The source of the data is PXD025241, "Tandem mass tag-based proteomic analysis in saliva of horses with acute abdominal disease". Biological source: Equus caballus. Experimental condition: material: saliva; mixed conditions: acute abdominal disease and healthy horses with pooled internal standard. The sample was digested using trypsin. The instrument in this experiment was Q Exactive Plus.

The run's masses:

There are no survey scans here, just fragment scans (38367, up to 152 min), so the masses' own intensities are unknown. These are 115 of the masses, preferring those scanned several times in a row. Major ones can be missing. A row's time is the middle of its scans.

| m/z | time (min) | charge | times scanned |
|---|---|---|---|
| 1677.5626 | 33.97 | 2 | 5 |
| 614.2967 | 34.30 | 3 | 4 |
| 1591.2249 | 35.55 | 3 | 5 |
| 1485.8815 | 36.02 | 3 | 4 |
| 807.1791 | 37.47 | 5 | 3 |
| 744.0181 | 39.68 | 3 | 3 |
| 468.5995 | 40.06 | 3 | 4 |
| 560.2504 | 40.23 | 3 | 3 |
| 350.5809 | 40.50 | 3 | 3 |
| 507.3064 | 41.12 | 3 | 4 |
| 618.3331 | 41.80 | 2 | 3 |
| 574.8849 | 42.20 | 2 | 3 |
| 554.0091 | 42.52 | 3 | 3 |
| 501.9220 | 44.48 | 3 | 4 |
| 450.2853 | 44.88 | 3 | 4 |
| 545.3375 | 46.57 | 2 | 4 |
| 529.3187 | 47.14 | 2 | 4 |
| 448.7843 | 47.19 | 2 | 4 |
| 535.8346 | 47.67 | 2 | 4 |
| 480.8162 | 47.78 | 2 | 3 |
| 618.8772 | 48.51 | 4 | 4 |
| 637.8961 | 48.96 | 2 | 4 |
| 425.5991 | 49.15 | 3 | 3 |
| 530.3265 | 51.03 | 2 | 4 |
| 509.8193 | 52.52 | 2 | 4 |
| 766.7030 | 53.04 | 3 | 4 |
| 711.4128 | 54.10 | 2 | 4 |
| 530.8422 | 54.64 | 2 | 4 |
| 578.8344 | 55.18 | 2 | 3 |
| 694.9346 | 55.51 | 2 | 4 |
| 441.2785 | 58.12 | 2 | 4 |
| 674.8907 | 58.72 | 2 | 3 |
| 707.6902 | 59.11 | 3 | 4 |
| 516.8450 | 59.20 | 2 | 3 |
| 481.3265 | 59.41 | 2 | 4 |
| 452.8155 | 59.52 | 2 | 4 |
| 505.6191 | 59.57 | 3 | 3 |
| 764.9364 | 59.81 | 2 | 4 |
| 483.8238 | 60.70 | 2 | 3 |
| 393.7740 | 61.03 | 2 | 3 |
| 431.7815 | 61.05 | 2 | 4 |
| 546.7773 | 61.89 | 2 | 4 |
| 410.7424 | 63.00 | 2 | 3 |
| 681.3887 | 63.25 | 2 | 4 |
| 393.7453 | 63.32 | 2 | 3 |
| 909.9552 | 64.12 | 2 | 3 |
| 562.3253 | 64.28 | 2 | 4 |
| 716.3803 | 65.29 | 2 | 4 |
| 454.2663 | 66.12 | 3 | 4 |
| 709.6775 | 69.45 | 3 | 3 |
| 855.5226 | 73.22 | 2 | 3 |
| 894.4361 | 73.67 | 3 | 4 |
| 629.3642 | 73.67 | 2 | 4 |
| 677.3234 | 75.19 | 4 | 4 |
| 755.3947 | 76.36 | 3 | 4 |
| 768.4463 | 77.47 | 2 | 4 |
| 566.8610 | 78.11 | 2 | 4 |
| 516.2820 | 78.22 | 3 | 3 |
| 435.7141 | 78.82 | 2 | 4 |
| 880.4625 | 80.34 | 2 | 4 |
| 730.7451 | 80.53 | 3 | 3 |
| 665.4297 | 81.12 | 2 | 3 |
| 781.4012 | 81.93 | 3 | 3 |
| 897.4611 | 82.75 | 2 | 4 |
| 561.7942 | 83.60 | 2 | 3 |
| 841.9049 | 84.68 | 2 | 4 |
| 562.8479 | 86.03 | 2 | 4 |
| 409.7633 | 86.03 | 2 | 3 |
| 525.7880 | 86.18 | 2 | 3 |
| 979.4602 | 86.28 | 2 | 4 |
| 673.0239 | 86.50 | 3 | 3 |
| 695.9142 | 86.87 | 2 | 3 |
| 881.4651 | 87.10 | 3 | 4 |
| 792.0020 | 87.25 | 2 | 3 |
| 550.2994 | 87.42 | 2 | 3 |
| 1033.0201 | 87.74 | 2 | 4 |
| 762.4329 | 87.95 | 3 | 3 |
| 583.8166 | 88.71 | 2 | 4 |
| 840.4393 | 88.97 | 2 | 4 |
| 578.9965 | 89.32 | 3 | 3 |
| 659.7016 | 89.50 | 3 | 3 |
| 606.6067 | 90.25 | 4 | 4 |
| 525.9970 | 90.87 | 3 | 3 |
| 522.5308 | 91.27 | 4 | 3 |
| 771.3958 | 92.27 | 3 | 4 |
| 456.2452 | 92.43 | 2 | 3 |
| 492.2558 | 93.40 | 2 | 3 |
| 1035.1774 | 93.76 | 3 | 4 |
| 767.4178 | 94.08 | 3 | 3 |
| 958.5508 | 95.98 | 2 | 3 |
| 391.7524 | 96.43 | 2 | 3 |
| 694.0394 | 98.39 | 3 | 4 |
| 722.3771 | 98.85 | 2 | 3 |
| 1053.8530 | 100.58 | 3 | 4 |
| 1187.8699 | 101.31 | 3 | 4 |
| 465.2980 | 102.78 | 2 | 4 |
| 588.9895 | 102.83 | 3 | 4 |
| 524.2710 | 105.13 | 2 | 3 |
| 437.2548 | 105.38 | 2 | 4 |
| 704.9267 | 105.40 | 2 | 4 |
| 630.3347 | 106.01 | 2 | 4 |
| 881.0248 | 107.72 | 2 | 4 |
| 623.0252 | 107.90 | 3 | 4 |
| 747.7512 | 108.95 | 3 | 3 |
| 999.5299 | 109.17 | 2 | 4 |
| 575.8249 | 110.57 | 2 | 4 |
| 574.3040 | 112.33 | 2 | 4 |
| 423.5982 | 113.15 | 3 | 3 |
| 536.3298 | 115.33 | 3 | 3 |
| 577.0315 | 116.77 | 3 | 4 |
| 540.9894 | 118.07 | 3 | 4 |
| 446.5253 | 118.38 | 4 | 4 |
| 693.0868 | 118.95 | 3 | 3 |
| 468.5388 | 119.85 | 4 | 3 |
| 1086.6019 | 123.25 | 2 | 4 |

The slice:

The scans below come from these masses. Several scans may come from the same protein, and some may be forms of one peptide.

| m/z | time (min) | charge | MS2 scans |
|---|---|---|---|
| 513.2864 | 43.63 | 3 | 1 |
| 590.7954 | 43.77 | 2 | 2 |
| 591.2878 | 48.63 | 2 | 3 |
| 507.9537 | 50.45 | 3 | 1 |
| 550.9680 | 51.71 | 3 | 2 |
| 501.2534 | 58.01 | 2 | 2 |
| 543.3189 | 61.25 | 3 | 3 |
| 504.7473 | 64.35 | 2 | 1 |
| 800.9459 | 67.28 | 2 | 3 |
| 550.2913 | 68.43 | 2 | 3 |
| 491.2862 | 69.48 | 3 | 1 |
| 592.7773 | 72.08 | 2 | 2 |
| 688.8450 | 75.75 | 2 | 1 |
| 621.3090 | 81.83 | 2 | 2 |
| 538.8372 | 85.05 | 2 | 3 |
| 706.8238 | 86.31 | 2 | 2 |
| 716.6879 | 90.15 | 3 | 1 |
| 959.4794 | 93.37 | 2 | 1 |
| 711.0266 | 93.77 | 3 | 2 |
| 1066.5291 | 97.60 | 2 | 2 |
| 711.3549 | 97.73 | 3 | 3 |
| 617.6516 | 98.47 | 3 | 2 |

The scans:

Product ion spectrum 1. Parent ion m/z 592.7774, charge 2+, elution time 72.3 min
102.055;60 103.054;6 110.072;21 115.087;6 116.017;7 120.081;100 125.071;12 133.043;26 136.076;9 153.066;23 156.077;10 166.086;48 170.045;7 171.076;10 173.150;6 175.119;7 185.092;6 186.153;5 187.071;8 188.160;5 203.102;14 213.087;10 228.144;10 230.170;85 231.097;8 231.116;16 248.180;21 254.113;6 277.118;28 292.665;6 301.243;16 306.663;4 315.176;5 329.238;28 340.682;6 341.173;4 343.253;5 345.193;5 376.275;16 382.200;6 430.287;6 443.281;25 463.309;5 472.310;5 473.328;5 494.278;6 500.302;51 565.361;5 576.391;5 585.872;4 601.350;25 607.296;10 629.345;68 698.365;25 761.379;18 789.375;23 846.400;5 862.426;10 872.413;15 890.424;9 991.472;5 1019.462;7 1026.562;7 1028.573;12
Peptide: [+229.1629]-VNGEC[+57.0215]TEF
Probability correct: 0.99
Not ruled out: none
Protein: Major allergen Equ c 1 (Q95182)
Annotated peaks:
imm. E: 102.055
imm. F: 120.081
imm. C(cam): 133.043
y1: 166.086
internal-GE: 187.071
internal-TE-CO: 203.102
internal-TE-H2O: 213.087
cleaved tag: 230.170
internal-TE: 231.097
y2-H2O: 277.118
a1: 301.243
b1: 329.238
b2: 443.281
a3: 472.310
b3: 500.302
a4: 601.350
b4: 629.345
a5: 761.379
b5: 789.375
a6: 862.426
b6-H2O: 872.413
b6: 890.424
a7: 991.472
b7: 1019.462

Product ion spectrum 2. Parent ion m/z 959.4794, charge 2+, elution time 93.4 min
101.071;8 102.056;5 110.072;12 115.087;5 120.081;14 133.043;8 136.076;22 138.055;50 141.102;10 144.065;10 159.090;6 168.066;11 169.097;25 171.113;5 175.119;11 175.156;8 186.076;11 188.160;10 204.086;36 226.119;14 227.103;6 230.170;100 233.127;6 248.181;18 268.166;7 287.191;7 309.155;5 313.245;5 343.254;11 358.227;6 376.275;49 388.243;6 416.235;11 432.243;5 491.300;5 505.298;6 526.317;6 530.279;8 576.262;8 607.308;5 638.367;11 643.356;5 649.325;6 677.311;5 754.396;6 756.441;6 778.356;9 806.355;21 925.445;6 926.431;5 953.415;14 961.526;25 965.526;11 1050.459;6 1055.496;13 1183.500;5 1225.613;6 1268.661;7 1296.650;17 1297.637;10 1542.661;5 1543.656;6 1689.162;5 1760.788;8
Peptide: [+229.1629]-GEC[+57.0215]TEFPMVFDK[+229.1629]
Probability correct: 0.99
Not ruled out: none
Protein: Major allergen Equ c 1 (Q95182)
Annotated peaks:
imm. E: 102.056
imm. F: 120.081
imm. C(cam): 133.043
cleaved tag: 230.170
b1: 287.191
y1: 376.275
a2: 388.243
b2: 416.235
y2: 491.300
b3: 576.262
y3: 638.367
b4: 677.311
a5: 778.356
b5: 806.355
b6: 953.415
y6: 965.526
b7: 1050.459
b11: 1542.661
b11 isotope: 1543.656

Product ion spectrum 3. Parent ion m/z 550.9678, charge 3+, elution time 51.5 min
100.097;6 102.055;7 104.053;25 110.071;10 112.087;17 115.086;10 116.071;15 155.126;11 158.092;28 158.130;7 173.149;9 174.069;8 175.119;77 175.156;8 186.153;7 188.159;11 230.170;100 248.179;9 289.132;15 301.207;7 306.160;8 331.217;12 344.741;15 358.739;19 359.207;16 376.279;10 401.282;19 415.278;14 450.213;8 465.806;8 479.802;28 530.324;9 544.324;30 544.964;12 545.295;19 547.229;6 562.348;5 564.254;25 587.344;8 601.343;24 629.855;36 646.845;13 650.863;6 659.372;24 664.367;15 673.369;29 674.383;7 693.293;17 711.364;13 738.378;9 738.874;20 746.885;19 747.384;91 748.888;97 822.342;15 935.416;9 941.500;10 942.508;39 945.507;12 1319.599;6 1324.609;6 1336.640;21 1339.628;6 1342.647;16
Peptide: [+229.1629]-EK[+229.1629]IEENGSMR
Probability correct: 0.99
Not ruled out: none
Protein: Major allergen Equ c 1 (Q95182)
Annotated peaks:
imm. E: 102.055
imm. M: 104.053
imm. R-NH3: 112.087
y1-NH3: 158.092
y1: 175.119
cleaved tag: 230.170
y2-NH3: 289.132
y2: 306.160
a1: 331.217
b2++: 358.739
b1: 359.207
b3++: 415.278
y4: 450.213
b4++: 479.802
b5++: 544.324
precursor-H2O+++: 544.964
precursor-NH3+++: 545.295
y5-NH3: 547.229
y5: 564.254
b6++: 601.343
b7++: 629.855
y9++: 646.845
b8-H2O++: 664.367
b8++: 673.369
y6: 693.293
y7: 822.342
y8: 935.416

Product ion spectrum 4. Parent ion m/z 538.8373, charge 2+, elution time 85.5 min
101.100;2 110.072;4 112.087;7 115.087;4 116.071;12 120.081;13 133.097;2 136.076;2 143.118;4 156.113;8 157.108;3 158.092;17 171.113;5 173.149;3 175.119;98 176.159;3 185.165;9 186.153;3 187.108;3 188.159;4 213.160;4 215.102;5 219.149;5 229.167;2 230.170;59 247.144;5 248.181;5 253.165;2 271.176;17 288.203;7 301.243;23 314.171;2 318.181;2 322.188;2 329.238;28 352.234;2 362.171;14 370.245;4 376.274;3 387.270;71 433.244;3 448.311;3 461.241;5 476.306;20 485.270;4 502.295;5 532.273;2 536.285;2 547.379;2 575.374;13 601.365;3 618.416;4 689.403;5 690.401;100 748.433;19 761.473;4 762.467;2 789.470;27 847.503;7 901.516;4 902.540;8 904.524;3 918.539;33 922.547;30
Peptide: [+229.1629]-VFVDVIR
Probability correct: 0.90
Not ruled out: none
Protein: Major allergen Equ c 1 (Q95182)
Annotated peaks:
imm. R-NH3: 112.087
imm. F: 120.081
y1-H2O: 157.108
y1-NH3: 158.092
y1: 175.119
internal-VI-CO: 185.165
internal-VD-CO: 187.108
internal-VI: 213.160
internal-VD: 215.102
internal-FV-CO: 219.149
cleaved tag: 230.170
internal-FV: 247.144
y2-NH3: 271.176
y2: 288.203
a1: 301.243
internal-VDV: 314.171
b1: 329.238
internal-FVD: 362.171
y3-NH3: 370.245
y3: 387.270
a2: 448.311
internal-FVDV: 461.241
b2: 476.306
y4-NH3: 485.270
y4: 502.295
a3: 547.379
b3: 575.374
y5: 601.365
b4: 690.401
y6: 748.433
a5: 761.473
b5: 789.470

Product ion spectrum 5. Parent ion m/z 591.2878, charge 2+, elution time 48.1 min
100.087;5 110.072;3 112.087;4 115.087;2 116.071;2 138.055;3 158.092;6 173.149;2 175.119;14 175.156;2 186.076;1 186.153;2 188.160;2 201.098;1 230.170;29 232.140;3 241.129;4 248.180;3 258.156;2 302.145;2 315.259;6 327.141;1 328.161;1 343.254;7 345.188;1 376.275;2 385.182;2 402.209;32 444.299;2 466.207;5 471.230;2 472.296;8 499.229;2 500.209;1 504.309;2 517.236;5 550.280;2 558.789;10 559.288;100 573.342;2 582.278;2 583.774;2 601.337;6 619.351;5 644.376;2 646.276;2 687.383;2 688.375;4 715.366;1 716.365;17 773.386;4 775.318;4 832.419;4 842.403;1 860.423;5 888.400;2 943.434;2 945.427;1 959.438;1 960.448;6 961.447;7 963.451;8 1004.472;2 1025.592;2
Peptide: [+229.1629]-IEEN[+0.9840]GSM[+15.9949]R
Probability correct: 0.99
Not ruled out: none
Protein: Major allergen Equ c 1 (Q95182)
Annotated peaks:
imm. R-NH3: 112.087
y1-NH3: 158.092
y1: 175.119
cleaved tag: 230.170
y2-CH4SO: 258.156
a1: 315.259
b1: 343.254
y3-CH4SO: 345.188
y4-CH4SO: 402.209
a2: 444.299
y4: 466.207
b2: 472.296
y5-CH4SO: 517.236
precursor-CH4SO++: 559.288
a3: 573.342
precursor-H2O++: 582.278
b3: 601.337
y6-CH4SO: 646.276
a4: 688.375
b4: 716.365
b5: 773.386
y7-CH4SO: 775.318
a6: 832.419
b6-H2O: 842.403
b6: 860.423

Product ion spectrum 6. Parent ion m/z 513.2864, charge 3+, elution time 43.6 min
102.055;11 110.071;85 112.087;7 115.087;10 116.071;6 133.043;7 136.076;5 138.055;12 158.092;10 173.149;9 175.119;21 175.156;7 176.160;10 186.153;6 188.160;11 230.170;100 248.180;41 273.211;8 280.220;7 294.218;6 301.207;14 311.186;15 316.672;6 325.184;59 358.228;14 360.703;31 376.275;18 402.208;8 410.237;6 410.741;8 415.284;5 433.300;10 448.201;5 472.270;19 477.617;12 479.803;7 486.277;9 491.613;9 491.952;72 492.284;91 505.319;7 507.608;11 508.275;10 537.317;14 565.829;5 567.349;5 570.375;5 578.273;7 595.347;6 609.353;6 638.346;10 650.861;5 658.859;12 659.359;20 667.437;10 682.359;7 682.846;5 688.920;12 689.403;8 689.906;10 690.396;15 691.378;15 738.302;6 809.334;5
Peptide: unknown

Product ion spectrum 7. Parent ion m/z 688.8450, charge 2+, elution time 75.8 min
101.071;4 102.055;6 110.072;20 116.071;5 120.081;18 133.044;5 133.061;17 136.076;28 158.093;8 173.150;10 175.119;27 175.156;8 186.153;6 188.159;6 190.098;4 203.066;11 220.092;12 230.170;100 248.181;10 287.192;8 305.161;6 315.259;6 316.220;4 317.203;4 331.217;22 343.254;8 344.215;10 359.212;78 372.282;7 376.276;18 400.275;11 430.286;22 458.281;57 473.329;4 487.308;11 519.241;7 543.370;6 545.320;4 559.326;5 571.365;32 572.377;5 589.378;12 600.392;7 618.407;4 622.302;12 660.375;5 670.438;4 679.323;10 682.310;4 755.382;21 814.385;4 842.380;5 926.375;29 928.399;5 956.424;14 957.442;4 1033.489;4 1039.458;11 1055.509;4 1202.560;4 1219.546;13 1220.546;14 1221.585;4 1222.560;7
Peptide: [+229.1629]-NYDGYNVFR
Probability correct: 0.99
Not ruled out: none
Protein: Major allergen Equ c 1 (Q95182)
Annotated peaks:
imm. F: 120.081
imm. Y: 136.076
y1-NH3: 158.093
y1: 175.119
cleaved tag: 230.170
y2-NH3: 305.161
a1: 316.220
b1: 344.215
b3: 622.302
b4: 679.323
y6: 755.382
b5: 842.380
b6: 956.424
y8: 1033.489
b7: 1055.509
b8: 1202.560

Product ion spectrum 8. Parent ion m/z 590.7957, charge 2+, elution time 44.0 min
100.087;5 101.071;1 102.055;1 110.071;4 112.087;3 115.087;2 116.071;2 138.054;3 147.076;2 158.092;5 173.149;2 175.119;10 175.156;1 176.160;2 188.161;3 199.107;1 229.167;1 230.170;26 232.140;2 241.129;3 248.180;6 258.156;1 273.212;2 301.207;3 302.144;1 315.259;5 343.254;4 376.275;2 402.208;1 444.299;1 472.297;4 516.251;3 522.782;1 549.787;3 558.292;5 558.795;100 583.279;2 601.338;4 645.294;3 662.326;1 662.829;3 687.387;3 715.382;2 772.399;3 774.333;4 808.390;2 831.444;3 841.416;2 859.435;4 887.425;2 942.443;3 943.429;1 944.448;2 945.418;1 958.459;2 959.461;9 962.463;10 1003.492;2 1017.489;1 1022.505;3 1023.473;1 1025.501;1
Relative to scan 5, this peptide measures about 0.98 Da lighter. Shared peaks include that scan's b1, b2, b3 and y1. Moved by the same mass: scan 5's b4 to 715.382, b5 to 772.399, b6 to 859.435.
Peptide: [+229.1629]-IEENGSM[+15.9949]R
Probability correct: 0.90
Not ruled out: none
Protein: Major allergen Equ c 1 (Q95182)
Annotated peaks:
imm. E: 102.055
imm. R-NH3: 112.087
y1-NH3: 158.092
y1: 175.119
cleaved tag: 230.170
y2-CH4SO: 258.156
a1: 315.259
b1: 343.254
y4-CH4SO: 402.208
a2: 444.299
b2: 472.297
y5-CH4SO: 516.251
precursor-CH4SO++: 558.795
b3: 601.338
y6-CH4SO: 645.294
a4: 687.387
b4: 715.382
b5: 772.399
y7-CH4SO: 774.333
a6: 831.444
b6: 859.435

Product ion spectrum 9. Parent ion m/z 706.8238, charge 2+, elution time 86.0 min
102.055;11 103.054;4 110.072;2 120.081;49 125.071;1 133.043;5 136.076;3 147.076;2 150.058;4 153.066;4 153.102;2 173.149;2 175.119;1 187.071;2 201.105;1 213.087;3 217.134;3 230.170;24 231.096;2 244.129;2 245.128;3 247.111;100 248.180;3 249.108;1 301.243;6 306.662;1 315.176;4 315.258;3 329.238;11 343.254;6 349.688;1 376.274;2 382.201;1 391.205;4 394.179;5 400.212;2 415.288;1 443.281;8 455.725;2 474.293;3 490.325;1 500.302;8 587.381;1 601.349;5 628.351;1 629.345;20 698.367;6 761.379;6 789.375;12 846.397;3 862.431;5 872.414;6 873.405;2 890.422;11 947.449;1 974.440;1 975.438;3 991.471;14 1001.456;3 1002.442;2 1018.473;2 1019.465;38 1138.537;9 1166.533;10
Compared with scan 1, this peptide measures about 228.09 Da heavier. The peaks in common include that scan's b1, b2, b3, b4, b5, b6 and b7. Moved by the same mass: scan 1's y1 to 394.179 (y3 here).
Peptide: [+229.1629]-VNGEC[+57.0215]TEFPM
Probability correct: 0.99
Not ruled out: none
Protein: Major allergen Equ c 1 (Q95182)
Annotated peaks:
imm. E: 102.055
imm. F: 120.081
imm. C(cam): 133.043
y1: 150.058
internal-GE: 187.071
internal-TE-H2O: 213.087
internal-FP-CO: 217.134
cleaved tag: 230.170
internal-TE: 231.096
internal-FP: 245.128
y2: 247.111
a1: 301.243
b1: 329.238
y3: 394.179
a2: 415.288
b2: 443.281
b3: 500.302
a4: 601.349
b4: 629.345
a5: 761.379
b5: 789.375
a6: 862.431
b6-H2O: 872.414
b6: 890.422
a7: 991.471
b7-H2O: 1001.456
b7-NH3: 1002.442
b7: 1019.465
a8: 1138.537
b8: 1166.533

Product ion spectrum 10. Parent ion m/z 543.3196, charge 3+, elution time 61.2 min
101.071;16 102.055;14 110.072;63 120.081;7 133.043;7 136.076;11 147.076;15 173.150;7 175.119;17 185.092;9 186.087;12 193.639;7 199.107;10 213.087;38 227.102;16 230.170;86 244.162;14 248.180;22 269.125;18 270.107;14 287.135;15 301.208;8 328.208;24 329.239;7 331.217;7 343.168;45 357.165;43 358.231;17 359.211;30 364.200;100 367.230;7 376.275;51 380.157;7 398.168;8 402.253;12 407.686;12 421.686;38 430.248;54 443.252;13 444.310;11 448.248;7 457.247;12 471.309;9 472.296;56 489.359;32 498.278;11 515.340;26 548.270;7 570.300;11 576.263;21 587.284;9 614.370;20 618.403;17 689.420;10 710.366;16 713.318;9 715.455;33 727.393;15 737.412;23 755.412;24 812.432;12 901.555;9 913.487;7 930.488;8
Peptide: [+229.1629]-REPDVSPELK[+229.1629]
Probability correct: 0.50
Not ruled out: [+229.1629]-REPDVSPEIK[+229.1629] (prob. 0.50)
Mass alone cannot separate the I and L versions.
Protein: Major allergen Equ c 1 (Q95182)
Annotated peaks under the best match:
imm. E: 102.055
b1++: 193.639
cleaved tag: 230.170
y4++: 358.231
b4++: 364.200
y1: 376.275
b6-H2O++: 448.248
b6++: 457.247
y2: 489.359
b8++: 570.300
y3: 618.403
b4-NH3: 710.366
y4: 715.455
b4: 727.393
y6: 901.555
b6: 913.487

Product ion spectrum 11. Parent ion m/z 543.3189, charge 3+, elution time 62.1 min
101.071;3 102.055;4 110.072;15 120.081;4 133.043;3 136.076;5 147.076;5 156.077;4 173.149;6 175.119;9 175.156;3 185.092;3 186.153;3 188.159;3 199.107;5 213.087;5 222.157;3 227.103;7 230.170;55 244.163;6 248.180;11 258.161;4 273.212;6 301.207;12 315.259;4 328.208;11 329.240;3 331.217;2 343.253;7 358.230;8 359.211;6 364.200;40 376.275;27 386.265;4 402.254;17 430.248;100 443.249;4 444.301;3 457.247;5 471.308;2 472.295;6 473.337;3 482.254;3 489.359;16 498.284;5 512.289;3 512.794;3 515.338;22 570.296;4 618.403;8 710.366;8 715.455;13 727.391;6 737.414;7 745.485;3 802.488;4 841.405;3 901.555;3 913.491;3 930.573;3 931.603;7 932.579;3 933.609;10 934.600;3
Peptide: [+229.1629]-REPDVSPELK[+229.1629]
Probability correct: 0.50
Not ruled out: [+229.1629]-REPDVSPEIK[+229.1629] (prob. 0.50)
Mass alone cannot separate the I and L versions.
Protein: Major allergen Equ c 1 (Q95182)
Annotated peaks under the best match:
imm. E: 102.055
cleaved tag: 230.170
b2++: 258.161
y4++: 358.230
b4++: 364.200
y1: 376.275
b1: 386.265
b6++: 457.247
y2: 489.359
b2-NH3: 498.284
b8++: 570.296
y3: 618.403
b4-NH3: 710.366
y4: 715.455
b4: 727.391
y5: 802.488
y6: 901.555
b6: 913.491

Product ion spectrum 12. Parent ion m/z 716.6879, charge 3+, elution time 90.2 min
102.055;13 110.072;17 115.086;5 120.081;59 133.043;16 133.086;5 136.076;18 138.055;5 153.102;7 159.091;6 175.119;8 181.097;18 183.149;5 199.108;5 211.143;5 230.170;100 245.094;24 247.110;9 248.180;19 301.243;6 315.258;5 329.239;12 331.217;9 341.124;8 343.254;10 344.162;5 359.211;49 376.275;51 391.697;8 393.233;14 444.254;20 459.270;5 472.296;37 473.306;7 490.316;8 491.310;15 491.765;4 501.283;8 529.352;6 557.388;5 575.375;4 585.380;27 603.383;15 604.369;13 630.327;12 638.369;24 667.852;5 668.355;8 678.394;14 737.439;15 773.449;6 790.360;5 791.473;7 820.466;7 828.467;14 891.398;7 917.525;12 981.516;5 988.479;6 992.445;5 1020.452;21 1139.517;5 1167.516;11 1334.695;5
Compared with scan 2, this peptide measures about 230.10 Da heavier. The peaks in common include that scan's y1, y2 and y3.
Peptide: [+229.1629]-VN[+0.9840]GEC[+57.0215]TEFPM[+15.9949]VFDK[+229.1629]
Probability correct: 0.90
Not ruled out: [+229.1629]-VN[+0.9840]GEC[+57.0215]TEFP[+15.9949]MVFDK[+229.1629] (prob. 0.05)
Localization is not certain.
Protein: Major allergen Equ c 1 (Q95182)
Annotated peaks under the best match:
imm. E: 102.055
imm. F: 120.081
imm. C(cam): 133.043
cleaved tag: 230.170
a1: 301.243
b1: 329.239
internal-PM[+15.9949]V: 344.162
y1: 376.275
y2: 491.310
b3: 501.283
b4: 630.327
y3: 638.369
y4: 737.439
b5: 790.360
b6: 891.398
y6-CH4SO: 917.525
y6: 981.516
b7: 1020.452
a8: 1139.517
b8: 1167.516

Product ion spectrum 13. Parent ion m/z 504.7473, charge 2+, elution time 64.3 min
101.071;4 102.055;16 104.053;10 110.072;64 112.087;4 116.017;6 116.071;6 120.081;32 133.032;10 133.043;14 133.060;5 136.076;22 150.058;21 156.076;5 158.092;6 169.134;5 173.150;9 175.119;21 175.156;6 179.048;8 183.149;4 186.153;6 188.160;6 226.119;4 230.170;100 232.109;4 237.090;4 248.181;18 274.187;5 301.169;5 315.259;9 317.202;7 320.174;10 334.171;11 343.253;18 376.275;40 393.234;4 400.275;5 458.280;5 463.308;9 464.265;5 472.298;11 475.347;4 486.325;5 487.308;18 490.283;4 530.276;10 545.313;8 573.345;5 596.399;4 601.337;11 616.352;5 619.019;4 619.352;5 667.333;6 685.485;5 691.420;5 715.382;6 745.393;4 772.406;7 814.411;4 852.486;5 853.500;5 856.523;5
Compared with scan 8, this peptide measures about 172.10 Da lighter. Recurring here: that scan's b1, b2, b3, b4 and b5.
Peptide: [+229.1629]-IEENGSM
Probability correct: 0.75
Not ruled out: none
Protein: Major allergen Equ c 1 (Q95182), if the peptide is right
Annotated peaks:
imm. E: 102.055
imm. M: 104.053
y1: 150.058
cleaved tag: 230.170
y2: 237.090
a1: 315.259
b1: 343.253
b2: 472.298
a3: 573.345
b3: 601.337
b4: 715.382
b5: 772.406

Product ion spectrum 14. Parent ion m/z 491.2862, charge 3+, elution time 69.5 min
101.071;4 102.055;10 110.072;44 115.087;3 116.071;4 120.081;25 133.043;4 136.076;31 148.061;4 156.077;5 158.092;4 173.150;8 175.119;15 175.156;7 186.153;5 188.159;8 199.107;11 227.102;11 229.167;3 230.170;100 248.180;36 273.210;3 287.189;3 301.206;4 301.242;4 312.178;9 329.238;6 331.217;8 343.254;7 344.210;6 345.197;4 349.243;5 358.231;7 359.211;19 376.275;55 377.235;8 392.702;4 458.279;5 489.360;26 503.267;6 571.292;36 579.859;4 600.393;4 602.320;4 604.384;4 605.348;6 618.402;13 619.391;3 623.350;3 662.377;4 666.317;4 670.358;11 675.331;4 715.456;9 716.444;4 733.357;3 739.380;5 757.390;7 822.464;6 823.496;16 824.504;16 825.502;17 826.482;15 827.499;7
Peptide: [+229.1629]-EPDVSPELK[+229.1629]
Probability correct: 0.50
Not ruled out: [+229.1629]-EPDVSPEIK[+229.1629] (prob. 0.50)
Mass alone cannot separate the I and L versions.
Protein: Major allergen Equ c 1 (Q95182)
Annotated peaks under the best match:
imm. E: 102.055
cleaved tag: 230.170
a1: 331.217
y4++: 358.231
b1: 359.211
y1: 376.275
y2: 489.360
b3: 571.292
y3-H2O: 600.393
y3: 618.402
b4: 670.358
y4: 715.456
b5-H2O: 739.380
b5: 757.390

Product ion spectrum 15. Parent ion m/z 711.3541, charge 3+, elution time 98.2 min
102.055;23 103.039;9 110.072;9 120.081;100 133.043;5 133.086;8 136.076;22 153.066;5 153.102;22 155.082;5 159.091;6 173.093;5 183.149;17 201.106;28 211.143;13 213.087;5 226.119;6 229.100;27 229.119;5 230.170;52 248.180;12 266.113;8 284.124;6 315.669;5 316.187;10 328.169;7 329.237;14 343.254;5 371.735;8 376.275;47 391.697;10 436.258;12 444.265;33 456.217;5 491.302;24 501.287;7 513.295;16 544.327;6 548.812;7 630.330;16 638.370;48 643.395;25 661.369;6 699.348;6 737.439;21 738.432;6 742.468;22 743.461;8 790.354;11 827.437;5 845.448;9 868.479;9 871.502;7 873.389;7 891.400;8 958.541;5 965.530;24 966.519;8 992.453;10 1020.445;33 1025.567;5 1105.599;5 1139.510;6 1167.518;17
Compared with scan 12, this peptide measures about 16.00 Da lighter. The peaks in common include that scan's b5, b6, b7, b8, y1, y2, y3 and y4. Moved by the same mass: that scan's y6 to 965.530.
Peptide: [+229.1629]-VN[+0.9840]GEC[+57.0215]TEFPMVFDK[+229.1629]
Probability correct: 0.99
Not ruled out: none
Protein: Major allergen Equ c 1 (Q95182)
Annotated peaks:
imm. E: 102.055
imm. F: 120.081
imm. C(cam): 133.043
internal-PM-CO: 201.106
internal-PM: 229.100
cleaved tag: 230.170
internal-PMV: 328.169
b1: 329.237
y1: 376.275
b2: 444.265
y2: 491.302
b3: 501.287
b4: 630.330
y3: 638.370
y4: 737.439
b5: 790.354
y5: 868.479
b6-H2O: 873.389
b6: 891.400
y6: 965.530
a7: 992.453
b7: 1020.445
b8: 1167.518

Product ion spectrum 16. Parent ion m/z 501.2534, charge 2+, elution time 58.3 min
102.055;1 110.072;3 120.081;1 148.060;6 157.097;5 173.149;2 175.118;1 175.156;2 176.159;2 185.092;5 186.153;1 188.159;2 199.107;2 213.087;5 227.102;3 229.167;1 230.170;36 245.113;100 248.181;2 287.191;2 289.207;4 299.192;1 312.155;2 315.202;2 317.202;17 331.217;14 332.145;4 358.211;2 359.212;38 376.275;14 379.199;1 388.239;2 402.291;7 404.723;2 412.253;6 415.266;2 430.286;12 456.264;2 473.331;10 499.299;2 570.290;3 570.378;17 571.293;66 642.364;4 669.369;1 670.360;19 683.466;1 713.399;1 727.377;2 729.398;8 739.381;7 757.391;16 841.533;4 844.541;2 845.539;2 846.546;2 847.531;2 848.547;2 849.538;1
Peptide: [+229.1629]-EPDVSPE
Probability correct: 0.98
Not ruled out: none
Protein: Major allergen Equ c 1 (Q95182)
Annotated peaks:
imm. E: 102.055
y1: 148.060
internal-SP-CO: 157.097
internal-SP: 185.092
internal-PD: 213.087
y2-H2O: 227.102
cleaved tag: 230.170
y2: 245.113
internal-PDV: 312.155
a1: 331.217
y3: 332.145
b1: 359.212
b2: 456.264
b3: 571.293
a4: 642.364
b4: 670.360
a5: 729.398
b5-H2O: 739.381
b5: 757.391

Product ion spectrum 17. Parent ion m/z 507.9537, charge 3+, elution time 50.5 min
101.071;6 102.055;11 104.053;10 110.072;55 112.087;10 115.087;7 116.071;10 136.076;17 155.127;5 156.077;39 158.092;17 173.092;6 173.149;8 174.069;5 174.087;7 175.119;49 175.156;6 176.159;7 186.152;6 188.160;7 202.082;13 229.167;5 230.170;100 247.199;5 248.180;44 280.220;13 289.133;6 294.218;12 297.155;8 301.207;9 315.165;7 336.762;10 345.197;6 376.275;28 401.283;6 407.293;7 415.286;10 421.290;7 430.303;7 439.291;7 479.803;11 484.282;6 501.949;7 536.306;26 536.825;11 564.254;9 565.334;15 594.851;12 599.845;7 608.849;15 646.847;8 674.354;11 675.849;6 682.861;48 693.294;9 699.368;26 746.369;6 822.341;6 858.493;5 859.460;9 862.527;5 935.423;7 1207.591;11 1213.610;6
Compared with scan 3, the neutral mass is about 129.04 Da lighter. The peaks in common include scan 3's y1, y5, y6, y7 and y8. Moved by the same mass, divided by the ion's charge: that scan's b2++ to 294.218 (b1++ here), b5++ to 479.803 (b4++ here), b6++ to 536.825 (b5++ here), b7++ to 565.334 (b6++ here), b8++ to 608.849 (b7++ here).
Peptide: [+229.1629]-K[+229.1629]IEENGSMR
Probability correct: 0.99
Not ruled out: none
Protein: Major allergen Equ c 1 (Q95182)
Annotated peaks:
imm. E: 102.055
imm. M: 104.053
imm. R-NH3: 112.087
y1-NH3: 158.092
y1: 175.119
cleaved tag: 230.170
y2-NH3: 289.133
b1++: 294.218
b4++: 479.803
precursor-H2O+++: 501.949
b5++: 536.825
y5: 564.254
b6++: 565.334
b7-H2O++: 599.845
b7++: 608.849
y6: 693.294
y7: 822.341
y8: 935.423

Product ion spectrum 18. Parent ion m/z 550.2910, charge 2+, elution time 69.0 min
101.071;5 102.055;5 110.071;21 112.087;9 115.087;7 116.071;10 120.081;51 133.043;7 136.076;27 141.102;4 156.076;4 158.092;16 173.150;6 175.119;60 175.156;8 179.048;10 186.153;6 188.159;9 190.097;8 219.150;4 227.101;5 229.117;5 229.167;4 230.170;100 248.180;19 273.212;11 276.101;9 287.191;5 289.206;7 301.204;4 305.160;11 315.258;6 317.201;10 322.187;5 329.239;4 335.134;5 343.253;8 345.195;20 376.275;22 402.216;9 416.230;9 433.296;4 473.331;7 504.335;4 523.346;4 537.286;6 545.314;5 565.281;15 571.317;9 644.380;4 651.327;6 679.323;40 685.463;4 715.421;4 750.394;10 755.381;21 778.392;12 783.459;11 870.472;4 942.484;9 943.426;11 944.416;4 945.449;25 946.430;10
Relative to scan 7, this peptide measures about 277.11 Da lighter. Shared peaks include that scan's y1 and y6. Shifted by that mass: that scan's b3 to 345.195 (b1 here), b4 to 402.216 (b2 here), b5 to 565.281 (b3 here), b6 to 679.323 (b4 here), b7 to 778.392 (b5 here).
Peptide: [+229.1629]-DGYNVFR
Probability correct: 0.98
Not ruled out: none
Protein: Major allergen Equ c 1 (Q95182)
Annotated peaks:
imm. R-NH3: 112.087
imm. F: 120.081
imm. Y: 136.076
y1-NH3: 158.092
y1: 175.119
cleaved tag: 230.170
y2-NH3: 305.160
a1: 317.201
y2: 322.187
internal-GYN: 335.134
b1: 345.195
b2: 402.216
a3: 537.286
b3: 565.281
a4: 651.327
b4: 679.323
a5: 750.394
y6: 755.381
b5: 778.392

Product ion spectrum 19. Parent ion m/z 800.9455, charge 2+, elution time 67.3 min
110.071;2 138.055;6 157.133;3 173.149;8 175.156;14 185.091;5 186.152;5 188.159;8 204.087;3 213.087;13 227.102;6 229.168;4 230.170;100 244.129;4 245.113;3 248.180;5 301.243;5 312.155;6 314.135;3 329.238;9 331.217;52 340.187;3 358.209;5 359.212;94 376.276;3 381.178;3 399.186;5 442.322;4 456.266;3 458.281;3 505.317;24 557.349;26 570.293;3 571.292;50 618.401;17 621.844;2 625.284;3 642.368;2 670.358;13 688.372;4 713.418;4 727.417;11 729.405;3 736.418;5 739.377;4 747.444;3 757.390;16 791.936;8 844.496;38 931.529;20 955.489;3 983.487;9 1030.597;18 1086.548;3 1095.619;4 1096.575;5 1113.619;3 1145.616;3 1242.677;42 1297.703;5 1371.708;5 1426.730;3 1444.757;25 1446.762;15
Peptide: [+229.1629]-EPDVSPEIK[+229.1629]E
Probability correct: 0.50
Not ruled out: [+229.1629]-EPDVSPELK[+229.1629]E (prob. 0.50)
Mass alone cannot separate the I and L versions.
Protein: Major allergen Equ c 1 (Q95182)
Annotated peaks under the best match:
internal-SP: 185.091
internal-PD: 213.087
internal-PE: 227.102
cleaved tag: 230.170
internal-PDV: 312.155
internal-SPE: 314.135
a1: 331.217
internal-PEI: 340.187
b1: 359.212
internal-PDVS: 399.186
b2: 456.266
y2: 505.317
b3: 571.292
y3: 618.401
y9++: 621.844
internal-PDVSPE: 625.284
a4: 642.368
b4: 670.358
b9++: 727.417
b5-H2O: 739.377
y4: 747.444
b5: 757.390
precursor-H2O++: 791.936
y5: 844.496
y6: 931.529
a7: 955.489
b7: 983.487
y7: 1030.597
b8: 1096.575
y8: 1145.616
y9: 1242.677

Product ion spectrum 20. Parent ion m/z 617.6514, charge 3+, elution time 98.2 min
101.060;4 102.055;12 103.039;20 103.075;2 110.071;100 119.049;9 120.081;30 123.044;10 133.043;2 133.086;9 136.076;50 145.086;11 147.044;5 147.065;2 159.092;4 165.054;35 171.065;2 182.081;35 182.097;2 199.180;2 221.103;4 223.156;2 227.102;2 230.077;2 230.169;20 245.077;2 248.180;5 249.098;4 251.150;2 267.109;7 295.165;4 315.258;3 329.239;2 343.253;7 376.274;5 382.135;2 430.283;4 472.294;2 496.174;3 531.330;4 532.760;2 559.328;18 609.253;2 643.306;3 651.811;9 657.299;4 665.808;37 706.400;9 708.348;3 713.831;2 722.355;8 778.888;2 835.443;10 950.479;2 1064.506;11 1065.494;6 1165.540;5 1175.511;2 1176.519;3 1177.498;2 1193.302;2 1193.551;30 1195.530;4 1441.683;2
Peptide: [+229.1629]-ISEFENDEHIILY
Probability correct: 0.99
Not ruled out: none
Protein: Major allergen Equ c 1 (Q95182)
Annotated peaks:
imm. E: 102.055
imm. H: 110.071
imm. F: 120.081
imm. Y: 136.076
y1: 182.081
internal-HI-CO: 223.156
internal-ND: 230.077
cleaved tag: 230.169
internal-DE: 245.077
internal-EH-H2O: 249.098
internal-HI: 251.150
internal-EH: 267.109
y2: 295.165
a1: 315.258
b1: 343.253
internal-DEH: 382.135
b2: 430.283
a3: 531.330
b3: 559.328
b9-NH3++: 657.299
b9++: 665.808
b4: 706.400
b10-NH3++: 713.831
b10++: 722.355
b11++: 778.888
b5: 835.443
b7: 1064.506
b8-NH3: 1176.519
b8: 1193.551

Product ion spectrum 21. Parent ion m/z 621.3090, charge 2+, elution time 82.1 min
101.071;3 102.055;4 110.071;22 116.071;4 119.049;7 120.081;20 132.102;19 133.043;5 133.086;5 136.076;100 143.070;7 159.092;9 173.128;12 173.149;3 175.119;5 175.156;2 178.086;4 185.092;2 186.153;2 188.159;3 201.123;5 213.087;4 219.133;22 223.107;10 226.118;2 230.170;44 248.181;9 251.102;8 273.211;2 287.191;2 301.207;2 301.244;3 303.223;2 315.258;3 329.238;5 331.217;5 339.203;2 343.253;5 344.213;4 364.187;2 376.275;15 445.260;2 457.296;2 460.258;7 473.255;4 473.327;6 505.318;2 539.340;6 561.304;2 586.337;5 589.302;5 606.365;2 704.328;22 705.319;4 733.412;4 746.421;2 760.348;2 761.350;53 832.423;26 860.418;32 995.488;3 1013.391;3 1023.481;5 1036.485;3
Peptide: [+229.1629]-TEEDGVYSL
Probability correct: 0.99
Not ruled out: none
Protein: Major allergen Equ c 1 (Q95182)
Annotated peaks:
imm. E: 102.055
y1: 132.102
imm. Y: 136.076
y2-H2O: 201.123
y2: 219.133
internal-YS-CO: 223.107
cleaved tag: 230.170
internal-YS: 251.102
a1: 303.223
b1: 331.217
y3-H2O: 364.187
b2: 460.258
a3: 561.304
b3: 589.302
b4: 704.328
b5: 761.350
a6: 832.423
b6: 860.418
a7: 995.488
b7: 1023.481

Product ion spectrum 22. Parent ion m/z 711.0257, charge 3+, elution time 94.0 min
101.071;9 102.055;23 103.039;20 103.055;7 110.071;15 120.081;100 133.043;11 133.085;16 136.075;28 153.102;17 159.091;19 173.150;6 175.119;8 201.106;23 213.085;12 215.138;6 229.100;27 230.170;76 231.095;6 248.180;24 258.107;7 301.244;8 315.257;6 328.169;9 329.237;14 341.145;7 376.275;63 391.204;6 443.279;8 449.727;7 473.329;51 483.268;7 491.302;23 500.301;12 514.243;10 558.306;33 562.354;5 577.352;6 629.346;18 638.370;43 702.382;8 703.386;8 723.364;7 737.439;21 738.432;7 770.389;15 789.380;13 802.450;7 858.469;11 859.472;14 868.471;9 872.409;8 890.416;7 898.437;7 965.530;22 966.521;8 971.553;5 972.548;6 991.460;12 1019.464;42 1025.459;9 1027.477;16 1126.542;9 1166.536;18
Relative to scan 15, the neutral mass is about 0.99 Da lighter. The peaks in common include that scan's b1, y1, y2, y3, y4, y5 and y6. Moved by the same mass: that scan's b2 to 443.279, b3 to 500.301, b4 to 629.346, b5 to 789.380, b6 to 890.416.
Peptide: [+229.1629]-VNGEC[+57.0215]TEFPMVFDK[+229.1629]
Probability correct: 0.99
Not ruled out: none
Protein: Major allergen Equ c 1 (Q95182)
Annotated peaks:
imm. E: 102.055
imm. F: 120.081
imm. C(cam): 133.043
internal-PM-CO: 201.106
internal-TE-H2O: 213.085
internal-PM: 229.100
cleaved tag: 230.170
internal-TE: 231.095
a1: 301.244
internal-PMV: 328.169
b1: 329.237
y1: 376.275
b2: 443.279
y6++: 483.268
y2: 491.302
b3: 500.301
b4: 629.346
y3: 638.370
y4: 737.439
b5: 789.380
y5: 868.471
b6-H2O: 872.409
b6: 890.416
y6: 965.530
b7: 1019.464
b8: 1166.536

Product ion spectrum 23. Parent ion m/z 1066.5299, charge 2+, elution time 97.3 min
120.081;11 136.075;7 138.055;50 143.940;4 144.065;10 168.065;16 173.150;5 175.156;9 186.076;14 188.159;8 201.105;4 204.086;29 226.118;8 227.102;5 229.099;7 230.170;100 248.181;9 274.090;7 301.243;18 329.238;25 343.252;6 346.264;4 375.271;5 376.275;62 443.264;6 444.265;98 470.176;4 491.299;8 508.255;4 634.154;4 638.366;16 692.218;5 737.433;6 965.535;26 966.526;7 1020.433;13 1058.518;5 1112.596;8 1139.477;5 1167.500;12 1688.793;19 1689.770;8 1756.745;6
Same neutral mass as scan 15, in a different charge state. Shared peaks include that scan's b2, b7, b8, y1, y2, y3, y4 and y6.
Peptide: [+229.1629]-VN[+0.9840]GEC[+57.0215]TEFPMVFDK[+229.1629]
Probability correct: 0.99
Not ruled out: none
Protein: Major allergen Equ c 1 (Q95182)
Annotated peaks:
imm. F: 120.081
internal-PM-CO: 201.105
internal-PM: 229.099
cleaved tag: 230.170
a1: 301.243
b1: 329.238
y1: 376.275
b2: 444.265
y2: 491.299
y3: 638.366
y4: 737.433
y6: 965.535
b7: 1020.433
y7: 1112.596
b8: 1167.500
y12: 1688.793
b13: 1756.745

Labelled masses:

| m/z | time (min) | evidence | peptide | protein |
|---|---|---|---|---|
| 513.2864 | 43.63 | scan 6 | unknown | - |
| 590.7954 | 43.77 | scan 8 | [+229.1629]-IEENGSM[+15.9949]R | Major allergen Equ c 1 (Q95182) |
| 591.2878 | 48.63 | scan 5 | [+229.1629]-IEEN[+0.9840]GSM[+15.9949]R | Major allergen Equ c 1 (Q95182) |
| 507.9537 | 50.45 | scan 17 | [+229.1629]-K[+229.1629]IEENGSMR | Major allergen Equ c 1 (Q95182) |
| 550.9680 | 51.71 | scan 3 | [+229.1629]-EK[+229.1629]IEENGSMR | Major allergen Equ c 1 (Q95182) |
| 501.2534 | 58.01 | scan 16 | [+229.1629]-EPDVSPE | Major allergen Equ c 1 (Q95182) |
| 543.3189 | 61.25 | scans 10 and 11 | [+229.1629]-REPDVSPELK[+229.1629] (I or L uncertain) | Major allergen Equ c 1 (Q95182) |
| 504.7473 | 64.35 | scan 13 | [+229.1629]-IEENGSM (uncertain) | Major allergen Equ c 1 (Q95182), if the peptide is right |
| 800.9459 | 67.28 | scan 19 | [+229.1629]-EPDVSPEIK[+229.1629]E (I or L uncertain) | Major allergen Equ c 1 (Q95182) |
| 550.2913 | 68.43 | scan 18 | [+229.1629]-DGYNVFR | Major allergen Equ c 1 (Q95182) |
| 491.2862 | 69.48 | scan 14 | [+229.1629]-EPDVSPELK[+229.1629] (I or L uncertain) | Major allergen Equ c 1 (Q95182) |
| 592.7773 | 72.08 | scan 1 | [+229.1629]-VNGEC[+57.0215]TEF | Major allergen Equ c 1 (Q95182) |
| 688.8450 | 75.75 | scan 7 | [+229.1629]-NYDGYNVFR | Major allergen Equ c 1 (Q95182) |
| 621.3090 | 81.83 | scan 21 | [+229.1629]-TEEDGVYSL | Major allergen Equ c 1 (Q95182) |
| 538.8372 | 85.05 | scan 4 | [+229.1629]-VFVDVIR | Major allergen Equ c 1 (Q95182) |
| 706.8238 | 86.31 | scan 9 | [+229.1629]-VNGEC[+57.0215]TEFPM | Major allergen Equ c 1 (Q95182) |
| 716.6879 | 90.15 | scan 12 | [+229.1629]-VN[+0.9840]GEC[+57.0215]TEFPM[+15.9949]VFDK[+229.1629] (site uncertain) | Major allergen Equ c 1 (Q95182) |
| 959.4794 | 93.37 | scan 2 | [+229.1629]-GEC[+57.0215]TEFPMVFDK[+229.1629] | Major allergen Equ c 1 (Q95182) |
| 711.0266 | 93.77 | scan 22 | [+229.1629]-VNGEC[+57.0215]TEFPMVFDK[+229.1629] | Major allergen Equ c 1 (Q95182) |
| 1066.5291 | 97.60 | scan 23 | [+229.1629]-VN[+0.9840]GEC[+57.0215]TEFPMVFDK[+229.1629] | Major allergen Equ c 1 (Q95182) |
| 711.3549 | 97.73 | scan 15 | [+229.1629]-VN[+0.9840]GEC[+57.0215]TEFPMVFDK[+229.1629] | Major allergen Equ c 1 (Q95182) |
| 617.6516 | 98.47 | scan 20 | [+229.1629]-ISEFENDEHIILY | Major allergen Equ c 1 (Q95182) |

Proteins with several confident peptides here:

- Scans 1, 2, 3, 4, 5, 7, 8, 9, 10, 11, 12, 14, 15, 16, 17, 18, 19, 20, 21, 22 and 23: 16 peptides of Major allergen Equ c 1 (Q95182). These scans cover residues 48-64, 79-123 and 141-151 of its 187 residues. Scan 13 may belong here too.